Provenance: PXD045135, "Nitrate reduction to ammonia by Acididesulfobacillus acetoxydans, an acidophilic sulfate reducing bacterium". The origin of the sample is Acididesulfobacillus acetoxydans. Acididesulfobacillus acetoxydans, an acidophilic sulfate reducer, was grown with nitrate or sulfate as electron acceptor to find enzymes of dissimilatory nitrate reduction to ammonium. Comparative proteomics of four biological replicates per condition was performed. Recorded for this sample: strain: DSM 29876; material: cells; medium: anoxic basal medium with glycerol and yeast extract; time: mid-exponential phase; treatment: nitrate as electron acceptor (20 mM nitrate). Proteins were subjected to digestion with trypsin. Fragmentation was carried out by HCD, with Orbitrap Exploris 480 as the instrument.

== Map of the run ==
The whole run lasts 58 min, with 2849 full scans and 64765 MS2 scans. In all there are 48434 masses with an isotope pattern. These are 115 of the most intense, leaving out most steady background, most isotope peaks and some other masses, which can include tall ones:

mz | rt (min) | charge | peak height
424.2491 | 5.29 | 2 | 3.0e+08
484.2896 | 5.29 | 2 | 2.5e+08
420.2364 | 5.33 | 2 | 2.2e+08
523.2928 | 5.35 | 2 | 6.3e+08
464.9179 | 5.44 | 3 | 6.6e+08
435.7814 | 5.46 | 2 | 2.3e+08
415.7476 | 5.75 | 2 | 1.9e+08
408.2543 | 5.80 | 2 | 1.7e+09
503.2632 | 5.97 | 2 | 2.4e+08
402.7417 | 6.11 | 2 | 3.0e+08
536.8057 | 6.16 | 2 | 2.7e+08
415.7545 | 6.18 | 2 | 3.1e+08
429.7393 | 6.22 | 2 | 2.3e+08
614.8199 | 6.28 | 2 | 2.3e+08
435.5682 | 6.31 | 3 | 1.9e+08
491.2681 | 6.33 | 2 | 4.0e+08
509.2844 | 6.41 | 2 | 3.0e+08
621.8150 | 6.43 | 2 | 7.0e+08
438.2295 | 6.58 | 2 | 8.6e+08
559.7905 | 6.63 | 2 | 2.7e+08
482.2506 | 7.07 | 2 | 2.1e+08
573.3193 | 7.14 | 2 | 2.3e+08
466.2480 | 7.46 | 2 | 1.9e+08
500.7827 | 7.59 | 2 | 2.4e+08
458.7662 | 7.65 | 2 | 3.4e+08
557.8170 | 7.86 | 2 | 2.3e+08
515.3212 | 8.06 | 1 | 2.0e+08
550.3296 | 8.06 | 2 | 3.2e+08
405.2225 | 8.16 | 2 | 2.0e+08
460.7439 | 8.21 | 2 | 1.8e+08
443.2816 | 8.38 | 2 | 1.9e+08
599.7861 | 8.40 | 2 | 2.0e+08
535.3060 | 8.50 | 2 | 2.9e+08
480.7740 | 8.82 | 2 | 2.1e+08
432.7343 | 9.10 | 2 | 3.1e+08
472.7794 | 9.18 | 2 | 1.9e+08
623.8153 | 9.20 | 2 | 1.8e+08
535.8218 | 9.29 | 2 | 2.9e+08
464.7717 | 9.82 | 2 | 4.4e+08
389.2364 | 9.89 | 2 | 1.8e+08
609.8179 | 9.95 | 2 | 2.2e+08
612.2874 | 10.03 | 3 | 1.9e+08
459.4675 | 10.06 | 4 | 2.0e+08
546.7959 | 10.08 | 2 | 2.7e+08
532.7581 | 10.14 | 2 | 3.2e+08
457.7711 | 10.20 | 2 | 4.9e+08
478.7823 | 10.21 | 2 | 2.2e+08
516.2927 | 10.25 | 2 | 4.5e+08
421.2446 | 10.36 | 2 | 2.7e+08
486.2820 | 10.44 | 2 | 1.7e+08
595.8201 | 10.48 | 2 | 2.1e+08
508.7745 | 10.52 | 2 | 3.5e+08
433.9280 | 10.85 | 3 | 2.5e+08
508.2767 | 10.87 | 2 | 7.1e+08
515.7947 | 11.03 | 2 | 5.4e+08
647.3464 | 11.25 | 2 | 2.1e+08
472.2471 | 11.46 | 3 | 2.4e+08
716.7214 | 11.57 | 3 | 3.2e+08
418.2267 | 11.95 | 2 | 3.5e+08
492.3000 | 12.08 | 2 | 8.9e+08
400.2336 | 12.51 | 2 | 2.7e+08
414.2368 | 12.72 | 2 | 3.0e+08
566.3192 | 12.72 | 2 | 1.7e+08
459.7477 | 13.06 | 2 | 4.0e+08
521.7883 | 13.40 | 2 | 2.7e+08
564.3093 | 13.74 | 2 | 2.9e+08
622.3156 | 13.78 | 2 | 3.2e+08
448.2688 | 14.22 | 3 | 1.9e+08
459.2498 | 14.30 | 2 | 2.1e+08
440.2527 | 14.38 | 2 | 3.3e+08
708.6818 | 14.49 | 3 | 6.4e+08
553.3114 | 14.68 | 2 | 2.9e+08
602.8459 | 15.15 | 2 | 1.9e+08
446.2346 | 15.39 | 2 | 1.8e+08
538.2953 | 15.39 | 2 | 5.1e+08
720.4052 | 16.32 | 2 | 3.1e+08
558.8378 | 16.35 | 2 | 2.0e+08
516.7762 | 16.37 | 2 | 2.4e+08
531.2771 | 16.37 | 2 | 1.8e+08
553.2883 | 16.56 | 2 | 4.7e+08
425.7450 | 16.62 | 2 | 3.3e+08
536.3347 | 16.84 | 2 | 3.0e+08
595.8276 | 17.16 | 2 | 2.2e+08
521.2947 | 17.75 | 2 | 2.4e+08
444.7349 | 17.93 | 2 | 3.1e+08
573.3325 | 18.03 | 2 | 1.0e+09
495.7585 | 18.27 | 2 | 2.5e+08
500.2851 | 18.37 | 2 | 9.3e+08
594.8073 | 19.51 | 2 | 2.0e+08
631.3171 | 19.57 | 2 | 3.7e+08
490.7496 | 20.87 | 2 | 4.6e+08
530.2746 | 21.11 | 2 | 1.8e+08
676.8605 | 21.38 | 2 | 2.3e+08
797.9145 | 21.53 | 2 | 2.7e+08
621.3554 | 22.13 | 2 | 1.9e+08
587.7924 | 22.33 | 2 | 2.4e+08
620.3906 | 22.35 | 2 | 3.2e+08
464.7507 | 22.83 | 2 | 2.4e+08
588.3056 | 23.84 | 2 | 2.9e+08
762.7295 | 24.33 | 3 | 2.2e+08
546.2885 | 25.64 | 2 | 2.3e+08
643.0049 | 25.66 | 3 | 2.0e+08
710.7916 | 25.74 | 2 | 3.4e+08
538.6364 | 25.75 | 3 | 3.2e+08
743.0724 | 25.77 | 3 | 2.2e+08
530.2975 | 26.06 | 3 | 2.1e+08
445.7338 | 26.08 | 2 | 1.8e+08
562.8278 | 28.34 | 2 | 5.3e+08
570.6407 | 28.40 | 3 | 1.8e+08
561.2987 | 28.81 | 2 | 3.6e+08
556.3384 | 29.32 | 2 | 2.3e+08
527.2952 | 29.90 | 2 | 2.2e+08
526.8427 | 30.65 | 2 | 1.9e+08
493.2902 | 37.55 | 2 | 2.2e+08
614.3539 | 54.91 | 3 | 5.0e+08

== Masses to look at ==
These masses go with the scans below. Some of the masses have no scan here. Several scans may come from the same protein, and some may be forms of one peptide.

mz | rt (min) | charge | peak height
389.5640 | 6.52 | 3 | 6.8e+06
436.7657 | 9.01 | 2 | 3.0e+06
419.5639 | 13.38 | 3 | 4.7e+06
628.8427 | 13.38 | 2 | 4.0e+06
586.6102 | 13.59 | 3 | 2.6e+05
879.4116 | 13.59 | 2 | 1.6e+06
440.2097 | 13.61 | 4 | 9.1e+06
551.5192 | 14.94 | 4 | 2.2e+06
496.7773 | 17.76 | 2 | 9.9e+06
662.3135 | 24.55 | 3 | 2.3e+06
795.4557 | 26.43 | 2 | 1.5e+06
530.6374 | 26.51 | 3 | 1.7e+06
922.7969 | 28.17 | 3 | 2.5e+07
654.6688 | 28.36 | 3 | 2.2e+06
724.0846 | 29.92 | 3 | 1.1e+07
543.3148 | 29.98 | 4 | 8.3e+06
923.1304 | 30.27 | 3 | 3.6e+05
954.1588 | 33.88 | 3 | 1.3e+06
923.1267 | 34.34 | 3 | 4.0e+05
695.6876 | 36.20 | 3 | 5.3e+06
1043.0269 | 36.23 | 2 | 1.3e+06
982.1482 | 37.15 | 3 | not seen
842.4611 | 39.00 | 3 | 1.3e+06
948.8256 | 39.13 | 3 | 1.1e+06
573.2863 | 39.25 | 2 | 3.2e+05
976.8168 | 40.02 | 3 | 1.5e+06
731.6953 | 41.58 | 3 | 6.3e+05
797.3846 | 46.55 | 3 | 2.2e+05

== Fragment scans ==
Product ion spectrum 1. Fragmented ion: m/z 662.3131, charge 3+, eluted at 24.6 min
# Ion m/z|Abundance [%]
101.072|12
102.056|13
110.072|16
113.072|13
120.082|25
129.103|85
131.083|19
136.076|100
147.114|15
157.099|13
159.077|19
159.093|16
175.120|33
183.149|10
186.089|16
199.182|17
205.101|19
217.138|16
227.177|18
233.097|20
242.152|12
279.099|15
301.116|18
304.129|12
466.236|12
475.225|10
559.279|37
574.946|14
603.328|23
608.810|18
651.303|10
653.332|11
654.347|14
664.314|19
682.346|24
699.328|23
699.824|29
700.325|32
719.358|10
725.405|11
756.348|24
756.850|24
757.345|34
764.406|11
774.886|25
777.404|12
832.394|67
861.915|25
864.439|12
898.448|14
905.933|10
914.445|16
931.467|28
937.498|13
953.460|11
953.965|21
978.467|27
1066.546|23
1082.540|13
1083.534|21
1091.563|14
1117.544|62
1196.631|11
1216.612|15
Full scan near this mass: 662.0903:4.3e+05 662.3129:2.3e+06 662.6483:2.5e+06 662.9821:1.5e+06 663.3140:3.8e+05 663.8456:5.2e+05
Shortlist: {"GTYDGQFVWVNDKANDR": "99%"}
Protein: Cytochrome-c oxidase (DEACI_0711, A0A8S0WEF1)
Peak labels: {"immonium Q": 101.072, "immonium F": 120.082, "a2": 131.083, "immonium Y": 136.076, "b2": 159.077, "immonium W": 159.093, "y1": 175.120, "int. GQ": 186.089, "int. YD": 279.099, "int. DGQ": 301.116, "b3-H2O": 304.129, "y8++": 466.236, "y4": 475.225, "y9++": 559.279, "y5": 603.328, "y10++": 608.810, "y11++": 682.346, "y13++": 774.886, "y7": 832.394, "y8-NH3": 914.445, "y8": 931.467, "y9": 1117.544, "y10": 1216.612}

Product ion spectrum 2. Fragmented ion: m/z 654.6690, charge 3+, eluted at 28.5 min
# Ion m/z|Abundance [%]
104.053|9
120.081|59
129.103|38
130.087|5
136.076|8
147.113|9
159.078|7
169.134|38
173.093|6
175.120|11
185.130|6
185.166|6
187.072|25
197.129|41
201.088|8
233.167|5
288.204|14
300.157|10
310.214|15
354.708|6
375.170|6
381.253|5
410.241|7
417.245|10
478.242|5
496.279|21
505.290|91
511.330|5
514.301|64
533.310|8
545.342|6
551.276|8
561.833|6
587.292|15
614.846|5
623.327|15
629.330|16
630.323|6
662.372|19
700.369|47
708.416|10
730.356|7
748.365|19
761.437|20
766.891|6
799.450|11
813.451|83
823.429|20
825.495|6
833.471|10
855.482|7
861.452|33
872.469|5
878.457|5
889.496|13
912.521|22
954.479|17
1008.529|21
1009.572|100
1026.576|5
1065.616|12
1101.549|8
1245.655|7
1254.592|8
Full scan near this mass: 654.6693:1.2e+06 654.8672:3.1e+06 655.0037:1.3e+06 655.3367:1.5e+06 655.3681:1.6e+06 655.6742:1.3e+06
Shortlist: {"FDRDLTLFMDYKAAQK": "99%"}
Protein: Cytochrome-c oxidase (DEACI_0711, A0A8S0WEF1)
Peak labels: {"immonium M": 104.053, "immonium F": 120.081, "y1-H2O": 129.103, "y1-NH3": 130.087, "immonium Y": 136.076, "y1": 147.113, "y6++": 354.708, "y4": 417.245, "y5": 545.342, "y9++": 551.276, "y6": 708.416, "b6-H2O": 730.356, "b6": 748.365, "y7": 823.429, "b7": 861.452, "y8": 954.479, "b8": 1008.529, "y9": 1101.549, "b10": 1254.592}
Probably co-isolated: GEIPVLADPELR, 2+, precursor 654.87. Ions: y1 175.120, b2 187.072, y2 288.204, b3 300.157, b5 496.279, y4 514.301, y5 629.330, y6 700.369, y7 813.451, y8 912.521, y9 1009.572

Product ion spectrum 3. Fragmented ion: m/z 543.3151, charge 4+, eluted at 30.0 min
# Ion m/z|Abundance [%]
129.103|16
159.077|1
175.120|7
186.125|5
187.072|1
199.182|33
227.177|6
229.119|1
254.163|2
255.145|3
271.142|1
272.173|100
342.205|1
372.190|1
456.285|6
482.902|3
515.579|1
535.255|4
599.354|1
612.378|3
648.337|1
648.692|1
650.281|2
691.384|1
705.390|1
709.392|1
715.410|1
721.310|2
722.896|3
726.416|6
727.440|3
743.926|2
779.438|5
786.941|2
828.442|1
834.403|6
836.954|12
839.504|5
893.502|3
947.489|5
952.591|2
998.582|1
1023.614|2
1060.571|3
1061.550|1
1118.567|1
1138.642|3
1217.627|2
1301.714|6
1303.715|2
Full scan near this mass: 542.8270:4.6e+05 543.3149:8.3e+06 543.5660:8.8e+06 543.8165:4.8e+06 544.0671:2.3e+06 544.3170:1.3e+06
Shortlist: {"LIDAGKYDAIINGVKVIDPR": "90%"}
Protein: Cytochrome-c oxidase (DEACI_0711, A0A8S0WEF1)
Peak labels: {"int. DA-CO": 159.077, "y1": 175.120, "int. GK": 186.125, "int. DA": 187.072, "a2": 199.182, "b2": 227.177, "int. ID": 229.119, "y2-H2O": 254.163, "y2-NH3": 255.145, "int. NGV": 271.142, "y2": 272.173, "b3": 342.205, "int. DAGK": 372.190, "int. KVID": 456.285, "y5": 599.354, "y11++": 612.378, "y18+++": 648.692, "y14++": 786.941, "b9": 947.489, "b10": 1060.571}

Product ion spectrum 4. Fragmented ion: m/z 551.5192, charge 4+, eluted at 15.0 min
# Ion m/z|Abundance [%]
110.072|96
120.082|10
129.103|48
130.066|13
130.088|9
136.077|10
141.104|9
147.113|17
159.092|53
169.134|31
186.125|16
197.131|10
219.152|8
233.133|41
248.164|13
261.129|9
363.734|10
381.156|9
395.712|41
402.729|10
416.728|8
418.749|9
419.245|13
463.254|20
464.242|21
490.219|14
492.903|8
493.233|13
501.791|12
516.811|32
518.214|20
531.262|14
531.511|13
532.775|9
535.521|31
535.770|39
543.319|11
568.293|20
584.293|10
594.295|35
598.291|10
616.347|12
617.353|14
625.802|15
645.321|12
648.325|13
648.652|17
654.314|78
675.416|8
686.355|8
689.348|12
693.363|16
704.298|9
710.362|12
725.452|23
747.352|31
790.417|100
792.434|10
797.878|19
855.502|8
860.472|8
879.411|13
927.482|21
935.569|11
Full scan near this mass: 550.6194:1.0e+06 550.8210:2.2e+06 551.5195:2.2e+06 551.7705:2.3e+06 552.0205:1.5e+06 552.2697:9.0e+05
Shortlist: {"M[Oxidation]LGKYTWGDAHHPVMSQTK": "99%"}
Protein: Cytochrome-c oxidase (DEACI_0711, A0A8S0WEF1)
Peak labels: {"immonium H": 110.072, "y1-H2O": 129.103, "y1-NH3": 130.088, "immonium Y": 136.077, "y1": 147.113, "immonium W": 159.092, "int. GK": 186.125, "b2-CH4SO": 197.131, "a2": 233.133, "y2": 248.164, "b2": 261.129, "int. GDAH": 381.156, "y7++": 395.712, "y4": 463.254, "y8++": 464.242, "y9++": 532.775, "prec-CH4SO++++": 535.521, "prec-CH4SO++++ isotope": 535.770, "y10++": 568.293, "y5": 594.295, "y11++": 625.802, "y17+++": 648.325, "y12++": 654.314, "y6": 693.363, "b6": 710.362, "y13++": 747.352, "y7": 790.417, "y14++": 797.878, "y15++": 879.411, "y8": 927.482}

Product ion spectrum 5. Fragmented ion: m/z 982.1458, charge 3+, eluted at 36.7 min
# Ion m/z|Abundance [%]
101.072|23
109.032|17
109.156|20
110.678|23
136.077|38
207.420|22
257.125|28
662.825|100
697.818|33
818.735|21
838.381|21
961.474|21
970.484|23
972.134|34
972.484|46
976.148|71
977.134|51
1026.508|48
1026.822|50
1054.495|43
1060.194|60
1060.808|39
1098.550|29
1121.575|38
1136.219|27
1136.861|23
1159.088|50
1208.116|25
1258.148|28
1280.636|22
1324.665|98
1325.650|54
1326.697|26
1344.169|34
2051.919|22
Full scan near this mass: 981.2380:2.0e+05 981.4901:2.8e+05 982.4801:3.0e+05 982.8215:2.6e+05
Shortlist: {"AGQPGKMGLDYEM[Oxidation]LLPPYDYDLASVGK": "45%", "AGQPGKM[Oxidation]GLDYEMLLPPYDYDLASVGK": "15%"}
Protein: Cytochrome-c oxidase (DEACI_0711, A0A8S0WEF1), if the peptide is right
Peak labels (top candidate): {"a2": 101.072, "immonium Y": 136.077, "b3": 257.125, "y12++": 662.825, "b13++": 697.818, "prec-H2O+++": 976.148, "y12": 1324.665}

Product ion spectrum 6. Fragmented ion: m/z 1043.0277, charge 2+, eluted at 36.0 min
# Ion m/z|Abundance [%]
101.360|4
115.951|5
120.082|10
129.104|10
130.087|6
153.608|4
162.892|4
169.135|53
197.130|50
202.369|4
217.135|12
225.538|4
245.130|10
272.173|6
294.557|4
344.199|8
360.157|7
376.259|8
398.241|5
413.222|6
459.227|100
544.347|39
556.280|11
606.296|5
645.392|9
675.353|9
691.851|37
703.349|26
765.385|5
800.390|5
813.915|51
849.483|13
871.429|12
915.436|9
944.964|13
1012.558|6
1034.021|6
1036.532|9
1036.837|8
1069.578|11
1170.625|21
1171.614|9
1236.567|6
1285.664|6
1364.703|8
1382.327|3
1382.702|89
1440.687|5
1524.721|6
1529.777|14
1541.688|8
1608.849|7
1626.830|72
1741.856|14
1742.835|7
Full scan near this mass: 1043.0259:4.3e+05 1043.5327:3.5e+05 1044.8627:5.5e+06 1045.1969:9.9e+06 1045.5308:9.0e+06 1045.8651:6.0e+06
Shortlist: {"PVFDPFPDTGYGFTPATKK": "99%"}
Protein: Cytochrome-c oxidase (DEACI_0711, A0A8S0WEF1)
Peak labels: {"immonium F": 120.082, "y1-H2O": 129.104, "y1-NH3": 130.087, "a2": 169.135, "b2": 197.130, "int. PF-CO": 217.135, "int. PF": 245.130, "b3": 344.199, "int. FDP": 360.157, "y3": 376.259, "int. PATK": 398.241, "b4": 459.227, "y5": 544.347, "b5": 556.280, "y6": 645.392, "a6": 675.353, "y13++": 691.851, "b6": 703.349, "y14++": 765.385, "b7": 800.390, "y15++": 813.915, "y8": 849.483, "y16++": 871.429, "b8": 915.436, "y17++": 944.964, "y9": 1012.558, "prec-H2O++": 1034.021, "y10": 1069.578, "y11": 1170.625, "b11": 1236.567, "y12": 1285.664, "y13-H2O": 1364.703, "y13": 1382.702, "y14": 1529.777, "b14": 1541.688, "y15": 1626.830, "y16": 1741.856}

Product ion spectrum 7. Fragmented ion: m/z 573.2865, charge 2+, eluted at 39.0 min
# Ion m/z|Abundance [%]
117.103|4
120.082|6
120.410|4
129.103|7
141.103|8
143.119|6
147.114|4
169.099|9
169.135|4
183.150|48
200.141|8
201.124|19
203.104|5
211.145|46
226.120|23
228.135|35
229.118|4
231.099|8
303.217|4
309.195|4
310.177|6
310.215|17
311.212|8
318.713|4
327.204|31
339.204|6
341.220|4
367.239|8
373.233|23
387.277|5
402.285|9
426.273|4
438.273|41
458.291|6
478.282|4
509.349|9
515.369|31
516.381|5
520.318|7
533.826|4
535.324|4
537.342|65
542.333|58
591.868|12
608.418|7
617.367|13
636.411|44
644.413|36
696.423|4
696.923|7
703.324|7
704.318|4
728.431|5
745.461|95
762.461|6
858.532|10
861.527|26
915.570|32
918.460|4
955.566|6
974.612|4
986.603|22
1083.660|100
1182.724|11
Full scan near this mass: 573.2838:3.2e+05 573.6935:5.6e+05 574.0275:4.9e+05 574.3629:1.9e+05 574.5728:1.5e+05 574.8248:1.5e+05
Shortlist: {"DLTLFMDYK": "90%"}
Protein: Cytochrome-c oxidase (DEACI_0711, A0A8S0WEF1)
Peak labels: {"immonium F": 120.082, "y1-H2O": 129.103, "y1": 147.114, "a2": 201.124, "b2": 229.118, "y2": 310.177, "y5": 703.324}

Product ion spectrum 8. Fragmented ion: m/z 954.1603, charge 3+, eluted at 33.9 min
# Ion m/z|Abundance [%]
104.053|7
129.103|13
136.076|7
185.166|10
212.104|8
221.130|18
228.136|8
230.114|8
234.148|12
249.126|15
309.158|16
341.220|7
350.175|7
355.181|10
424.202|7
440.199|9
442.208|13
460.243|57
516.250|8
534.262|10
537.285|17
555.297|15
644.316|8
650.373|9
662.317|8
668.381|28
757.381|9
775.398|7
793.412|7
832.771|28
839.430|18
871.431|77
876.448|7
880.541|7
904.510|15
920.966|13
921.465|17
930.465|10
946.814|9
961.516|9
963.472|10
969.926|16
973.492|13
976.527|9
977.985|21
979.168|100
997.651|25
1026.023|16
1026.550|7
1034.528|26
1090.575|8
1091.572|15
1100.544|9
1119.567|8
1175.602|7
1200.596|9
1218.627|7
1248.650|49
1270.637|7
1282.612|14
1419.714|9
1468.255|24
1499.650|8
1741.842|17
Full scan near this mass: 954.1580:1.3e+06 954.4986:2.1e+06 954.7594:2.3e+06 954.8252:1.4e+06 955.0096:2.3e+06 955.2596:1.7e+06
Shortlist: {"TFTTTQILNVPNLM[Oxidation]GLHSLSTDPESK": "90%"}
Protein: Cytochrome-c oxidase (DEACI_0711, A0A8S0WEF1)
Peak labels: {"immonium M": 104.053, "y1-H2O": 129.103, "a2": 221.130, "y2": 234.148, "b2": 249.126, "int. ILN": 341.220, "b3": 350.175, "y4": 460.243, "b5-H2O": 534.262, "b6-H2O": 662.317, "y14-NH3++": 757.381, "b7-H2O": 775.398, "b7": 793.412, "y16-CH4SO++": 839.430, "y16++": 871.431, "y8": 876.448, "y17++": 920.966, "y17++ isotope": 921.465, "y9": 963.472, "y18++": 977.985, "y19-NH3++": 1026.023, "y19++": 1034.528, "y10": 1100.544, "y12": 1270.637, "y16": 1741.842}

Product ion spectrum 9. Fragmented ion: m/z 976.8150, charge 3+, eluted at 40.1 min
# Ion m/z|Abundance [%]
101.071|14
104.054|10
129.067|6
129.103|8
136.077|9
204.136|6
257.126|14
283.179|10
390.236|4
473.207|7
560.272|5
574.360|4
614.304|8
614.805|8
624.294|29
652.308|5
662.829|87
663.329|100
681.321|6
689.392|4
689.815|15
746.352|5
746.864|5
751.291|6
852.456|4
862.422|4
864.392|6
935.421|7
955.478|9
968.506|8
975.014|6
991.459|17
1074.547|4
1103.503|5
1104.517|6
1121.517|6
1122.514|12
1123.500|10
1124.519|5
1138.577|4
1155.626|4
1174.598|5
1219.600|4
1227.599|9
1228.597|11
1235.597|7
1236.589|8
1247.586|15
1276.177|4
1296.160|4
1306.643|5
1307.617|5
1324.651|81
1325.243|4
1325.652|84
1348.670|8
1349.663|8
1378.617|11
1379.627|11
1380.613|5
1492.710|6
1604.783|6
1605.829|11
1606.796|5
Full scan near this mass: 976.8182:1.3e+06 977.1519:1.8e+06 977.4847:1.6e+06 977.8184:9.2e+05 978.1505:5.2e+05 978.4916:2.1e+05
Shortlist: {"AGQPGKMGLDYEMLLPPYDYDLASVGK": "99%"}
Protein: Cytochrome-c oxidase (DEACI_0711, A0A8S0WEF1)
Peak labels: {"a2": 101.071, "immonium M": 104.054, "b2": 129.067, "y1-H2O": 129.103, "immonium Y": 136.077, "y2": 204.136, "b3": 257.126, "int. PGK": 283.179, "y4": 390.236, "int. PPYD": 473.207, "y6": 574.360, "y11++": 614.304, "y11++ isotope": 614.805, "b12++": 624.294, "y12++": 662.829, "y12++ isotope": 663.329, "y7": 689.392, "b13++": 689.815, "b14++": 746.352, "y8": 852.456, "b10": 955.478, "y11": 1227.599, "y11 isotope": 1228.597, "b12": 1247.586, "y12-H2O": 1306.643, "y12-NH3": 1307.617, "y12": 1324.651, "y12 isotope": 1325.652, "b13": 1378.617, "b13 isotope": 1379.627, "b15": 1604.783}

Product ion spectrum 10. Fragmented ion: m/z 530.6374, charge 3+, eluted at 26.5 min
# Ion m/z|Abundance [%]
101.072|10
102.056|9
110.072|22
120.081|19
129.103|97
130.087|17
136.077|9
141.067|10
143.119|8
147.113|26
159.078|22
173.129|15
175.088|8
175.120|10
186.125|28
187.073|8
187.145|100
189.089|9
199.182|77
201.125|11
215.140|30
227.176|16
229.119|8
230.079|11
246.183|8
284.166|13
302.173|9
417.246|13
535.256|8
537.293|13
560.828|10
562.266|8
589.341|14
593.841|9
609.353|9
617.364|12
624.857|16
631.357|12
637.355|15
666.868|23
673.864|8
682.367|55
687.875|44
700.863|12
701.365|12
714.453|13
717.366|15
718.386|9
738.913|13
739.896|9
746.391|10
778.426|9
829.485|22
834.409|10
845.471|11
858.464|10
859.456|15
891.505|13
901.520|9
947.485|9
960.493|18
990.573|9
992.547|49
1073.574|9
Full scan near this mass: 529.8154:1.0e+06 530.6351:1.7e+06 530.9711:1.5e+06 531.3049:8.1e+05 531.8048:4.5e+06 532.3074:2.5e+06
Shortlist: {"LIDAGKYDAIINGVK": "99%"}
Protein: Cytochrome-c oxidase (DEACI_0711, A0A8S0WEF1)
Peak labels: {"y1-H2O": 129.103, "y1-NH3": 130.087, "immonium Y": 136.077, "y1": 147.113, "a2": 199.182, "b2": 227.176, "y2": 246.183, "y4": 417.246, "y10++": 560.828, "y11++": 589.341, "y12++": 624.857, "y13-NH3++": 673.864, "y13++": 682.367, "y7": 714.453, "y14++": 738.913, "y8": 829.485, "b9": 947.485, "y9": 992.547}

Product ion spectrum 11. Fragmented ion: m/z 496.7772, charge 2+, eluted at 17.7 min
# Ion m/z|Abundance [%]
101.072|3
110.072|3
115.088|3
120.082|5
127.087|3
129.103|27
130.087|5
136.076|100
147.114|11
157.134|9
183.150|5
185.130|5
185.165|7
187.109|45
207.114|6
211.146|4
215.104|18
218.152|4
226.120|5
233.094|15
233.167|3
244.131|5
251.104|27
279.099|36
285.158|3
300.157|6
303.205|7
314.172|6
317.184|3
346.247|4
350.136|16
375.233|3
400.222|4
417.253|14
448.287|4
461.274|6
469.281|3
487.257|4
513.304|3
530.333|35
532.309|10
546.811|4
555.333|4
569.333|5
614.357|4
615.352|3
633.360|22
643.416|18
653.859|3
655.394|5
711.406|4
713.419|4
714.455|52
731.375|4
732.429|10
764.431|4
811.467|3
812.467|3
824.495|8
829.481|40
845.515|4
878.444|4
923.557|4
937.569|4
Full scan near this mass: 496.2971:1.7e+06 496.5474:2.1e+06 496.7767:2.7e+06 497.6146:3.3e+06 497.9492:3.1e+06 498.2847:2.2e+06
Relative to scan 10, the neutral mass is about 597.35 Da lighter. Shared peaks include that scan's y1, y7 and y8. Moved by the same mass: scan 10's b9 to 350.136 (b3 here).
Shortlist: {"YDAIINGVK": "99%"}
Protein: Cytochrome-c oxidase (DEACI_0711, A0A8S0WEF1)
Peak labels: {"y1-H2O": 129.103, "y1-NH3": 130.087, "immonium Y": 136.076, "y1": 147.114, "int. AI-CO": 157.134, "int. AI": 185.130, "a2": 251.104, "b2": 279.099, "int. ING": 285.158, "int. DAI": 300.157, "y3": 303.205, "b3": 350.136, "y4-NH3": 400.222, "y5-NH3": 513.304, "y5": 530.333, "y6": 643.416, "y7": 714.455, "y8-H2O": 811.467, "y8": 829.481}
Probably co-isolated: DVVLKKEDPLLVTADKAK, 4+, precursor 496.30. Ions: b2 215.104, y2 218.152, b3 314.172, y3 346.247, y4 461.274, y5 532.309, y6 633.360, y7 732.429, y8 845.515

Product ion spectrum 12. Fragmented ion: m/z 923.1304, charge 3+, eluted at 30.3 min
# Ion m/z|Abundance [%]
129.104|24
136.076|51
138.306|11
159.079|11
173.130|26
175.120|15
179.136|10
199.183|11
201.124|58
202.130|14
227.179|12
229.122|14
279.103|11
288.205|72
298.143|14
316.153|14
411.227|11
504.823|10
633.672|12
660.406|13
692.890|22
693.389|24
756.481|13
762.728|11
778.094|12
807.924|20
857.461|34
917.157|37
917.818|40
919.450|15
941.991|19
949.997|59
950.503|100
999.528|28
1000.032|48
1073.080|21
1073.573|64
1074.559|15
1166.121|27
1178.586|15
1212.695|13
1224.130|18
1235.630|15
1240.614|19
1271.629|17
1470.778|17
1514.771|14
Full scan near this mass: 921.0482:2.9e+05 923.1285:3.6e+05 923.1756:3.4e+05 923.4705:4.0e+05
Shortlist: {"GTYDGQFVWVNDKAN[Deamidated]DRIGQVDLR": "40%", "GTYDGQFVWVNDKANDRIGQ[Deamidated]VDLR": "25%", "GTYDGQFVWVN[Deamidated]DKANDRIGQVDLR": "15%"}
Protein: Cytochrome-c oxidase (DEACI_0711, A0A8S0WEF1), if the peptide is right
Peak labels (top candidate): {"immonium Y": 136.076, "b2": 159.079, "y1": 175.120, "int. DL-CO": 201.124, "int. DL": 229.122, "int. YD": 279.103, "y2": 288.205, "y12++": 693.389, "y14++": 807.924, "y15++": 857.461, "y16-NH3++": 941.991, "y16++": 950.503, "y17++": 1000.032, "y18++": 1073.573, "y20++": 1166.121, "b22++": 1240.614}

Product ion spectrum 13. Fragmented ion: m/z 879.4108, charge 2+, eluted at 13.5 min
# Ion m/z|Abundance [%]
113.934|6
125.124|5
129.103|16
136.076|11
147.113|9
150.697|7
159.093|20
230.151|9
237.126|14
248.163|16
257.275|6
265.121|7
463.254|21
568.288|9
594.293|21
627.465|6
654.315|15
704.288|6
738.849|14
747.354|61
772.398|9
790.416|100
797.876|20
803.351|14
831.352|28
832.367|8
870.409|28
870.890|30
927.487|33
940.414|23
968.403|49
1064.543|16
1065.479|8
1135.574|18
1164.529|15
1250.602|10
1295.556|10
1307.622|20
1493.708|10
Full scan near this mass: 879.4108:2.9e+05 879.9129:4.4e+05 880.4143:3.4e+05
Against scan 4, this peptide measures about 445.24 Da lighter. Shared peaks include that scan's y4, y5, y7, y8, y10++, y12++, y13++ and y14++. Shifted by that mass: that scan's b6 to 265.121 (b2 here).
Shortlist: {"YTWGDAHHPVMSQTK": "99%"}
Protein: Cytochrome-c oxidase (DEACI_0711, A0A8S0WEF1)
Peak labels: {"y1-H2O": 129.103, "immonium Y": 136.076, "y1": 147.113, "immonium W": 159.093, "y2-H2O": 230.151, "a2": 237.126, "y2": 248.163, "b2": 265.121, "y4": 463.254, "y10++": 568.288, "y5": 594.293, "y12++": 654.315, "y13-NH3++": 738.849, "y13++": 747.354, "y7-H2O": 772.398, "y7": 790.416, "y14++": 797.876, "a7": 803.351, "b7": 831.352, "prec-H2O++": 870.409, "prec-NH3++": 870.890, "y8": 927.487, "a8": 940.414, "b8": 968.403, "y9": 1064.543, "b9": 1065.479, "y10": 1135.574, "b10": 1164.529, "y11": 1250.602, "b11": 1295.556, "y12": 1307.622, "y13": 1493.708}

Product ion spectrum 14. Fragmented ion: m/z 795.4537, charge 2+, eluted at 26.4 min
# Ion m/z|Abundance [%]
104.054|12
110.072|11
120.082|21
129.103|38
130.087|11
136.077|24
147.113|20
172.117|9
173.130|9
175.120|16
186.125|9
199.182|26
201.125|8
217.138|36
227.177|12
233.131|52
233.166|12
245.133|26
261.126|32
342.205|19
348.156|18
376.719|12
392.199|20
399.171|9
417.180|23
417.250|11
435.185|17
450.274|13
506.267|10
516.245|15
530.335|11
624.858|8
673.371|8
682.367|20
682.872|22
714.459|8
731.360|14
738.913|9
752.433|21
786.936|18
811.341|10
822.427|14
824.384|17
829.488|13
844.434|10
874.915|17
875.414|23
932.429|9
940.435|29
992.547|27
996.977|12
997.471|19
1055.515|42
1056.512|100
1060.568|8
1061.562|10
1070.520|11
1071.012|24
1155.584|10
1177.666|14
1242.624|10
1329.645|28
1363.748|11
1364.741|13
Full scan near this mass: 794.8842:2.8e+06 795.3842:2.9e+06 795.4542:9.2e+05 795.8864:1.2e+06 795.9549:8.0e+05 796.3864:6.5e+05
Same neutral mass as scan 10, in a different charge state and at about the same time. Recurring here: that scan's y1, y4, y7, y8, y9, y12++, y13++ and y14++.
Shortlist: {"LIDAGKYDAIINGVK": "99%"}
Protein: Cytochrome-c oxidase (DEACI_0711, A0A8S0WEF1)
Peak labels: {"y1-H2O": 129.103, "y1-NH3": 130.087, "immonium Y": 136.077, "y1": 147.113, "a2": 199.182, "b2": 227.177, "b3": 342.205, "y4": 417.250, "y5": 530.335, "y12++": 624.858, "y13-H2O++": 673.371, "y13++": 682.367, "y13++ isotope": 682.872, "y7": 714.459, "y14++": 738.913, "prec-NH3++": 786.936, "y8": 829.488, "y9": 992.547, "b10": 1060.568, "b10 isotope": 1061.562, "y11": 1177.666, "y13": 1363.748, "y13 isotope": 1364.741}

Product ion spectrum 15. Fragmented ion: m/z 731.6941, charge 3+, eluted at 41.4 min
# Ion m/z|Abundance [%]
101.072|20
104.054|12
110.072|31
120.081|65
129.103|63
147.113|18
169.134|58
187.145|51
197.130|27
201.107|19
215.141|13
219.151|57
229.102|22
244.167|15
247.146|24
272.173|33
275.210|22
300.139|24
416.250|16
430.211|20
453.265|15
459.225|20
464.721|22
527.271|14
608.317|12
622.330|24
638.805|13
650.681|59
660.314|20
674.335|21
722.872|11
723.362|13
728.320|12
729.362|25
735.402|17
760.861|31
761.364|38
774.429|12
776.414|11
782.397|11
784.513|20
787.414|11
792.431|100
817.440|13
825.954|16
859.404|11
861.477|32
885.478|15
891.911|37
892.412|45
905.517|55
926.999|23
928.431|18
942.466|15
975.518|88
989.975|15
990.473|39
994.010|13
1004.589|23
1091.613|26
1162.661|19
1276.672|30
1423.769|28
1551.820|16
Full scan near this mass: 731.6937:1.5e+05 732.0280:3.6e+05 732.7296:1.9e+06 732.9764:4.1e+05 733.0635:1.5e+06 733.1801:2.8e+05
Shortlist: {"TIPVFDPFPDTGYGFTPATK plus a sodium ion in place of a proton (+21.982 Da), site not determined": "40%"}
Protein: Cytochrome-c oxidase (DEACI_0711, A0A8S0WEF1), if the peptide is right
Peak labels: {"immonium F": 120.081, "y1-H2O": 129.103, "y1": 147.113, "a2": 187.145, "b2-H2O": 197.130, "b2": 215.141, "y4": 416.250, "y12++": 638.805, "y18+++": 660.314, "y14++": 760.861, "y14++ isotope": 761.364, "y16++": 891.911, "y16++ isotope": 892.412, "y18++": 989.975}

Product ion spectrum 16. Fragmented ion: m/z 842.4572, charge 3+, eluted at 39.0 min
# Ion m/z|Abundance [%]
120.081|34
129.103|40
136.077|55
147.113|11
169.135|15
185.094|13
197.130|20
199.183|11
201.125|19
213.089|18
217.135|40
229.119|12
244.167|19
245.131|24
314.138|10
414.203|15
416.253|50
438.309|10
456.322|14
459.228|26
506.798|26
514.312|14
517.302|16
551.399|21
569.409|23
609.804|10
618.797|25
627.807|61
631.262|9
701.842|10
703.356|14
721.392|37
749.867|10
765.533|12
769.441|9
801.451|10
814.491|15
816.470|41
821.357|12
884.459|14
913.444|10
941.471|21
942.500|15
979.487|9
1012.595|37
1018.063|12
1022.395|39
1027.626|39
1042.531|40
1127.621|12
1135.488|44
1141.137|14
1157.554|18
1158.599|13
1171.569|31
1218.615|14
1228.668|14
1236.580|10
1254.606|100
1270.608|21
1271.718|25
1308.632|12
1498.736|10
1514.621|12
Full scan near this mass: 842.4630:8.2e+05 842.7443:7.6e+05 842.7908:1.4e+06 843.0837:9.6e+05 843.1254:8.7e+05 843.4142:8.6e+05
Shortlist: {"ILKTIPVFDPFPDTGYGFTPATK": "99%"}
Protein: Cytochrome-c oxidase (DEACI_0711, A0A8S0WEF1)
Peak labels: {"immonium F": 120.081, "y1-H2O": 129.103, "immonium Y": 136.077, "y1": 147.113, "b3-H2O++": 169.135, "int. DP-CO": 185.094, "int. PV": 197.130, "a2": 199.183, "int. DP": 213.089, "int. PF-CO": 217.135, "int. PF": 245.131, "int. PDT": 314.138, "y4": 416.253, "b4-H2O": 438.309, "b4": 456.322, "int. PVFD": 459.228, "b9++": 514.312, "y5": 517.302, "b5-H2O": 551.399, "b5": 569.409, "y12-H2O++": 618.797, "y12++": 627.807, "y7": 721.392, "y14++": 749.867, "b7": 765.533, "y8": 884.459, "y9": 941.471, "b9": 1027.626, "y10": 1042.531, "y11": 1157.554, "y12-H2O": 1236.580, "y12": 1254.606, "y14": 1498.736}
Probably co-isolated: KDEEEFEDIYTDPVSLMQLPK, 3+, precursor 842.74. Ions: y2 244.167, b5 631.262, y7 816.470, y9 1012.595, b8 1022.395, y10 1127.621, b9 1135.488, y11 1228.668, b12 1514.621

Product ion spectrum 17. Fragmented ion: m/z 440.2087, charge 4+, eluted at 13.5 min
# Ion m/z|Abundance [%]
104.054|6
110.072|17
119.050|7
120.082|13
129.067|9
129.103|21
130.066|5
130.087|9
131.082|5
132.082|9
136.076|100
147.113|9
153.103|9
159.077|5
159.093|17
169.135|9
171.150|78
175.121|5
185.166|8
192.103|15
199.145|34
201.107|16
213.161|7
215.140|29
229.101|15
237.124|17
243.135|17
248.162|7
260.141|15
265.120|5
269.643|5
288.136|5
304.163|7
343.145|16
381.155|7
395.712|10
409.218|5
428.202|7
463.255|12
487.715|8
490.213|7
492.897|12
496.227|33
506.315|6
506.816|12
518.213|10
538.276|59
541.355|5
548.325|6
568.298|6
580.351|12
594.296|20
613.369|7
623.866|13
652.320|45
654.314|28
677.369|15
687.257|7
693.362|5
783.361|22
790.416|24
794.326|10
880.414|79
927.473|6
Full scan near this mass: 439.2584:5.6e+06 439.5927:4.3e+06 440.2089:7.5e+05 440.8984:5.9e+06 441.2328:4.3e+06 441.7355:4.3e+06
The same neutral mass as scan 13, at another charge and at about the same time. The peaks in common include scan 13's y1, y2, y4, y5, y7, y8, y10++ and y12++.
Shortlist: {"YTWGDAHHPVMSQTK": "99%"}
Protein: Cytochrome-c oxidase (DEACI_0711, A0A8S0WEF1)
Peak labels: {"immonium M": 104.054, "immonium H": 110.072, "y1-H2O": 129.103, "y1-NH3": 130.087, "immonium Y": 136.076, "y1": 147.113, "immonium W": 159.093, "a2": 237.124, "y2": 248.162, "b2": 265.120, "int. GDAH": 381.155, "y7++": 395.712, "y4": 463.255, "b4-H2O": 490.213, "y10++": 568.298, "y5": 594.296, "y12++": 654.314, "y6": 693.362, "y7": 790.416, "y8": 927.473}
Probably co-isolated: VVLEPMNPHER, 3+, precursor 440.90. Ions: y1 175.121, b2 199.145, y2 304.163, y4 538.276, y5 652.320, y6 783.361, y7 880.414

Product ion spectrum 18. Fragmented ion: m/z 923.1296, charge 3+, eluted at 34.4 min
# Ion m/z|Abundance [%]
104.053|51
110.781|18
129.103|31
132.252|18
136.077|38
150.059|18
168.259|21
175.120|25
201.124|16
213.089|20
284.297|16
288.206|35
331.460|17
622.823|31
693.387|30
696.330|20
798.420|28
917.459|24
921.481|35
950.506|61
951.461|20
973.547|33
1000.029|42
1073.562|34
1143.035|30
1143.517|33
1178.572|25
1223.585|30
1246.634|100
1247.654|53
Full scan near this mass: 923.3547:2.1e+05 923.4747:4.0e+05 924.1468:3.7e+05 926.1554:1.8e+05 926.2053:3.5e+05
Shortlist: {"GTYDGQFVWVNDKAN[Deamidated]DRIGQVDLR": "50%", "GTYDGQFVWVNDKANDRIGQ[Deamidated]VDLR": "25%", "GTYDGQFVWVN[Deamidated]DKANDRIGQVDLR": "5%"}
Protein: Cytochrome-c oxidase (DEACI_0711, A0A8S0WEF1), if the peptide is right
Peak labels (top candidate): {"immonium Y": 136.077, "y1": 175.120, "y2": 288.206, "y12++": 693.387, "prec-NH3+++": 917.459, "y16++": 950.506, "y17++": 1000.029, "y18++": 1073.562}

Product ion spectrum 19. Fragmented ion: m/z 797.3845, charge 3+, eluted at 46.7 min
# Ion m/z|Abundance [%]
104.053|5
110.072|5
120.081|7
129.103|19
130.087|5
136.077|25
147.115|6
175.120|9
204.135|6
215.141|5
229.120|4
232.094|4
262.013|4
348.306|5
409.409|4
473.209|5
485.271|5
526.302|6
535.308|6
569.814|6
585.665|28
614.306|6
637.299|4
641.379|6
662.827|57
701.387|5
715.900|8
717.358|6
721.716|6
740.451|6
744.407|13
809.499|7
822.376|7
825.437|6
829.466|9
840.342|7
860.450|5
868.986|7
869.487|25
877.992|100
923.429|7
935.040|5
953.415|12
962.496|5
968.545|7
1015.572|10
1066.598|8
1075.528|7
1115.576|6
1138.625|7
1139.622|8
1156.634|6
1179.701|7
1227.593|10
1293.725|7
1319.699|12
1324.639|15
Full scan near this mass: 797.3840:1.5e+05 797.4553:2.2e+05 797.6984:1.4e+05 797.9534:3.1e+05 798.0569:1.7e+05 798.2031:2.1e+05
Relative to scan 9, the neutral mass is about 538.29 Da lighter. The peaks in common include that scan's y2, y11, y11++, y12 and y12++. Shifted by that mass: that scan's b13 to 840.342 (b7 here).
Shortlist: {"MGLDYEMLLPPYDYDLASVGK": "90%"}
Protein: Cytochrome-c oxidase (DEACI_0711, A0A8S0WEF1)
Peak labels: {"immonium M": 104.053, "y1-H2O": 129.103, "y1-NH3": 130.087, "immonium Y": 136.077, "y1": 147.115, "y2": 204.135, "y11++": 614.306, "y12++": 662.827, "b7": 840.342, "b8": 953.415, "y11": 1227.593, "y12": 1324.639}
Probably co-isolated: VRLTNGVEVTSYIPGIGHNLQEHSVVLVR, 4+, precursor 797.45. Ions: y1 175.120, b6 641.379, y7 809.499, b8 869.487, y9 1066.598, b11 1156.634, y11 1293.725, b12 1319.699

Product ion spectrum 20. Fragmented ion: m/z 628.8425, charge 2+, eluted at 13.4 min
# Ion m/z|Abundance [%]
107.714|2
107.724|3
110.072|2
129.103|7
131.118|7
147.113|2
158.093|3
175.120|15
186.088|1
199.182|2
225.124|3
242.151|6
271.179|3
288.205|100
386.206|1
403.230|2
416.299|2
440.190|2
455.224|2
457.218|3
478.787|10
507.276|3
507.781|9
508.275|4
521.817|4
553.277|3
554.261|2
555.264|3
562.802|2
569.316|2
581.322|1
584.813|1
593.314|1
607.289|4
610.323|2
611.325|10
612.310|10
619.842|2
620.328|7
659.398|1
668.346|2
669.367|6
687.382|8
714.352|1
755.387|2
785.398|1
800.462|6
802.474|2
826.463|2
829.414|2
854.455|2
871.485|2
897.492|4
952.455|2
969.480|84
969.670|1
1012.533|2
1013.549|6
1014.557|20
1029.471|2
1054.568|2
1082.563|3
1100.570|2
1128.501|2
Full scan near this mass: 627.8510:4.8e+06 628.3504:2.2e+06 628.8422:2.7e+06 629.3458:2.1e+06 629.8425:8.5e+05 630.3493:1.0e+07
Shortlist: {"ANDRIGQVDLR": "99%"}
Protein: Cytochrome-c oxidase (DEACI_0711, A0A8S0WEF1)
Peak labels: {"a2": 158.093, "y1": 175.120, "b2": 186.088, "y2-NH3": 271.179, "y2": 288.205, "y3-NH3": 386.206, "y3": 403.230, "b4-NH3": 440.190, "b4": 457.218, "y8++": 478.787, "b5-NH3": 553.277, "y10-NH3++": 584.813, "y10++": 593.314, "prec-H2O++": 619.842, "prec-NH3++": 620.328, "y6-H2O": 669.367, "y6": 687.382, "b7": 755.387, "y7": 800.462, "b8": 854.455, "b9-NH3": 952.455, "b9": 969.480, "y9-NH3": 1054.568, "b10": 1082.563}

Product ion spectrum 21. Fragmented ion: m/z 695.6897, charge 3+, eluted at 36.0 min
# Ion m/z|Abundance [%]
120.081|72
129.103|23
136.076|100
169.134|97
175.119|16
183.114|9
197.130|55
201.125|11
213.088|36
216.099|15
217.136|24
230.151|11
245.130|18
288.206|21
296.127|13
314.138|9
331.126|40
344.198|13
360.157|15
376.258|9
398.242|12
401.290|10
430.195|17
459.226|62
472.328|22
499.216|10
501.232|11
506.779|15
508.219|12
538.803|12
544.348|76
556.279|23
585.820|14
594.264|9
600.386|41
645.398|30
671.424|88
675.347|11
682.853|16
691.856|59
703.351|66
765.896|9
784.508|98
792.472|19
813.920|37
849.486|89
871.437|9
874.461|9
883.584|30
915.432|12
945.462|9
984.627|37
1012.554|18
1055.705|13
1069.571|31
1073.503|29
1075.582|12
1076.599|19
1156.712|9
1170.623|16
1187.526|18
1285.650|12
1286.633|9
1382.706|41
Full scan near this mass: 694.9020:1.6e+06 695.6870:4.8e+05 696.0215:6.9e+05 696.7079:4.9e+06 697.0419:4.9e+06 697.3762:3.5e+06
Same neutral mass as scan 6, at another charge and at about the same time. Shared peaks include that scan's y9, y10, y11, y12, y13, y13++, y15++ and y16++.
Shortlist: {"PVFDPFPDTGYGFTPATKK": "99%"}
Protein: Cytochrome-c oxidase (DEACI_0711, A0A8S0WEF1)
Peak labels: {"immonium F": 120.081, "y1-H2O": 129.103, "immonium Y": 136.076, "a2": 169.134, "b2": 197.130, "int. DP": 213.088, "int. PF-CO": 217.136, "int. TK": 230.151, "int. PF": 245.130, "int. PDT-H2O": 296.127, "int. PDT": 314.138, "b3": 344.198, "int. FDP": 360.157, "y3": 376.258, "int. PATK": 398.242, "b4": 459.226, "y9++": 506.779, "y5": 544.348, "b5": 556.279, "y11++": 585.820, "y6": 645.398, "y13-H2O++": 682.853, "y13++": 691.856, "b6": 703.351, "y7": 792.472, "y15++": 813.920, "y8": 849.486, "y16++": 871.437, "b8": 915.432, "y9": 1012.554, "y10": 1069.571, "b10": 1073.503, "y11": 1170.623, "y12": 1285.650, "y13": 1382.706}

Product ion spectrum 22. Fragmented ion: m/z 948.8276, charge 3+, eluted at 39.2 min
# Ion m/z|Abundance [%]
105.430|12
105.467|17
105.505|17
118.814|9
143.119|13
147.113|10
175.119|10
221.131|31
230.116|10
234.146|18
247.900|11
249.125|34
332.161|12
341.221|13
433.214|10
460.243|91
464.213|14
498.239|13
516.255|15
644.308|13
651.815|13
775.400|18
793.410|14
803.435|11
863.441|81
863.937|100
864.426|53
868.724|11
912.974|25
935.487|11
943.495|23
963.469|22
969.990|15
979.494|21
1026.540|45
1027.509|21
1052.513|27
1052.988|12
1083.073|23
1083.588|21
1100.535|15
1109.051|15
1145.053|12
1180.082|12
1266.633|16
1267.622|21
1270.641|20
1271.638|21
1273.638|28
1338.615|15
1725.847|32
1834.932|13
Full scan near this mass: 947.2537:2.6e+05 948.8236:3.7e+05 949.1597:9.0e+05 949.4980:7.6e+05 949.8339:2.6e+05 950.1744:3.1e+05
Relative to scan 8, the neutral mass is about 16.00 Da lighter. Shared peaks include scan 8's b2, b7, y2, y4, y9, y10 and y12. Moved by the same mass, divided by the ion's charge: scan 8's y16 to 1725.847, y16++ to 863.441, y17++ to 912.974, y18++ to 969.990, y19++ to 1026.540.
Shortlist: {"TFTTTQILNVPNLMGLHSLSTDPESK": "90%"}
Protein: Cytochrome-c oxidase (DEACI_0711, A0A8S0WEF1)
Peak labels: {"y1": 147.113, "a2": 221.131, "int. TQ": 230.116, "y2": 234.146, "b2": 249.125, "b3-H2O": 332.161, "int. ILN": 341.221, "b4-H2O": 433.214, "y4": 460.243, "b7-H2O": 775.400, "b7": 793.410, "y16++": 863.441, "y16++ isotope": 863.937, "y17++": 912.974, "y9": 963.469, "y18++": 969.990, "y19++": 1026.540, "y20++": 1083.073, "y10": 1100.535, "y12": 1270.641, "y12 isotope": 1271.638, "y16": 1725.847}

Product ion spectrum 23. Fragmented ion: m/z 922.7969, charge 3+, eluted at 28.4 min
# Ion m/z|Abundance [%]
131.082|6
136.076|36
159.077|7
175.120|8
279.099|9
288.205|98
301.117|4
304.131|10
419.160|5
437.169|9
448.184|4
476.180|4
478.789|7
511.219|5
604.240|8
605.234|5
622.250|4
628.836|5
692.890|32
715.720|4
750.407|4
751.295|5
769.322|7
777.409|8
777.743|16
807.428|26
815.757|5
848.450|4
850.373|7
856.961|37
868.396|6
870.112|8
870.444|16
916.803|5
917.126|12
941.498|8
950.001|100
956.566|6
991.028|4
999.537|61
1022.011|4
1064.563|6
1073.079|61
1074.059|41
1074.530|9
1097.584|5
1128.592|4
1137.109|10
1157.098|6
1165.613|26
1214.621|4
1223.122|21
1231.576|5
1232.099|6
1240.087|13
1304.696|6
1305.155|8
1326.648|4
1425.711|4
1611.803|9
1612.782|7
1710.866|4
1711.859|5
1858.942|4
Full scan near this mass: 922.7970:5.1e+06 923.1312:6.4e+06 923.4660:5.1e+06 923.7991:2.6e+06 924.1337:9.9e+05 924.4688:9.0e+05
Against scan 1, this peptide measures about 781.45 Da heavier. The peaks in common include scan 1's b2 and y1. Shifted by that mass, divided by the ion's charge: that scan's y8++ to 856.961 (y15++ here), y9++ to 950.001 (y16++ here), y10++ to 999.537 (y17++ here), y11++ to 1073.079 (y18++ here), y13++ to 1165.613 (y20++ here).
Shortlist: {"GTYDGQFVWVNDKANDRIGQVDLR": "99%"}
Protein: Cytochrome-c oxidase (DEACI_0711, A0A8S0WEF1)
Peak labels: {"a2": 131.082, "immonium Y": 136.076, "b2": 159.077, "y1": 175.120, "int. YD": 279.099, "y2": 288.205, "int. DGQ": 301.117, "b3-H2O": 304.131, "b4-H2O": 419.160, "b4": 437.169, "int. DGQF": 448.184, "b5-H2O": 476.180, "y8++": 478.789, "b6-H2O": 604.240, "b6": 622.250, "y12++": 692.890, "y13++": 750.407, "b7": 769.322, "y14++": 807.428, "y21+++": 815.757, "y15-NH3++": 848.450, "b8-H2O": 850.373, "y15++": 856.961, "b8": 868.396, "y22+++": 870.112, "y22+++ isotope": 870.444, "prec-H2O+++": 916.803, "prec-NH3+++": 917.126, "y16-NH3++": 941.498, "y16++": 950.001, "y8": 956.566, "y17-NH3++": 991.028, "y17++": 999.537, "y18-NH3++": 1064.563, "y18++": 1073.079, "y19-NH3++": 1128.592, "y19++": 1137.109, "y20-NH3++": 1157.098, "y20++": 1165.613, "y21-NH3++": 1214.621, "y21++": 1223.122, "b22-NH3++": 1231.576, "b22++": 1240.087}

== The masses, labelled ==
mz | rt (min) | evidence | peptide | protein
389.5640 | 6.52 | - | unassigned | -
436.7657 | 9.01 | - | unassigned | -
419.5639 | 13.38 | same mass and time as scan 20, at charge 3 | ANDRIGQVDLR | Cytochrome-c oxidase (A0A8S0WEF1)
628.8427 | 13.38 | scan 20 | ANDRIGQVDLR | Cytochrome-c oxidase (A0A8S0WEF1)
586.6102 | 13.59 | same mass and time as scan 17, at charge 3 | YTWGDAHHPVMSQTK | Cytochrome-c oxidase (A0A8S0WEF1)
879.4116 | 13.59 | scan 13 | YTWGDAHHPVMSQTK | Cytochrome-c oxidase (A0A8S0WEF1)
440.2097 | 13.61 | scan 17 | YTWGDAHHPVMSQTK | Cytochrome-c oxidase (A0A8S0WEF1)
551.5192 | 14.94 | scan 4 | M[Oxidation]LGKYTWGDAHHPVMSQTK | Cytochrome-c oxidase (A0A8S0WEF1)
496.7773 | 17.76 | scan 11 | YDAIINGVK | Cytochrome-c oxidase (A0A8S0WEF1)
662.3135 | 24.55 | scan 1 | GTYDGQFVWVNDKANDR | Cytochrome-c oxidase (A0A8S0WEF1)
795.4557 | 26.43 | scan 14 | LIDAGKYDAIINGVK | Cytochrome-c oxidase (A0A8S0WEF1)
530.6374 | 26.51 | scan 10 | LIDAGKYDAIINGVK | Cytochrome-c oxidase (A0A8S0WEF1)
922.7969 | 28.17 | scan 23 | GTYDGQFVWVNDKANDRIGQVDLR | Cytochrome-c oxidase (A0A8S0WEF1)
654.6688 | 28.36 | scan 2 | FDRDLTLFMDYKAAQK | Cytochrome-c oxidase (A0A8S0WEF1)
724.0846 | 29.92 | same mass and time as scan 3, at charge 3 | LIDAGKYDAIINGVKVIDPR | Cytochrome-c oxidase (A0A8S0WEF1)
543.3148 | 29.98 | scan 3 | LIDAGKYDAIINGVKVIDPR | Cytochrome-c oxidase (A0A8S0WEF1)
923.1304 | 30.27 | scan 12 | GTYDGQFVWVNDKAN[Deamidated]DRIGQVDLR (only a guess) | Cytochrome-c oxidase (A0A8S0WEF1), if the peptide is right
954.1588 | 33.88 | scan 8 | TFTTTQILNVPNLM[Oxidation]GLHSLSTDPESK | Cytochrome-c oxidase (A0A8S0WEF1)
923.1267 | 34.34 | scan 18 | GTYDGQFVWVNDKAN[Deamidated]DRIGQVDLR (only a guess) | Cytochrome-c oxidase (A0A8S0WEF1), if the peptide is right
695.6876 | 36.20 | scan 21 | PVFDPFPDTGYGFTPATKK | Cytochrome-c oxidase (A0A8S0WEF1)
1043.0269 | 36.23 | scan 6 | PVFDPFPDTGYGFTPATKK | Cytochrome-c oxidase (A0A8S0WEF1)
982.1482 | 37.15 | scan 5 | AGQPGKMGLDYEM[Oxidation]LLPPYDYDLASVGK (only a guess) | Cytochrome-c oxidase (A0A8S0WEF1), if the peptide is right
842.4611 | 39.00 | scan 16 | ILKTIPVFDPFPDTGYGFTPATK | Cytochrome-c oxidase (A0A8S0WEF1)
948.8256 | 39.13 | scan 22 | TFTTTQILNVPNLMGLHSLSTDPESK | Cytochrome-c oxidase (A0A8S0WEF1)
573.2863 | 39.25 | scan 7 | DLTLFMDYK | Cytochrome-c oxidase (A0A8S0WEF1)
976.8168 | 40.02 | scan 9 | AGQPGKMGLDYEMLLPPYDYDLASVGK | Cytochrome-c oxidase (A0A8S0WEF1)
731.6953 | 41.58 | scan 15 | TIPVFDPFPDTGYGFTPATK plus a sodium ion in place of a proton (+21.982 Da), site not determined (only a guess) | Cytochrome-c oxidase (A0A8S0WEF1), if the peptide is right
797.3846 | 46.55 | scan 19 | MGLDYEMLLPPYDYDLASVGK | Cytochrome-c oxidase (A0A8S0WEF1)

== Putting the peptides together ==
- Scans 1, 2, 3, 4, 6, 7, 8, 9, 10, 11, 13, 14, 16, 17, 19, 20, 21, 22 and 23: 15 peptides of Cytochrome-c oxidase (DEACI_0711, A0A8S0WEF1). These scans cover residues 80-172, 217-243 and 271-306 of its 627 residues. Scans 5, 12, 15 and 18 may belong here too.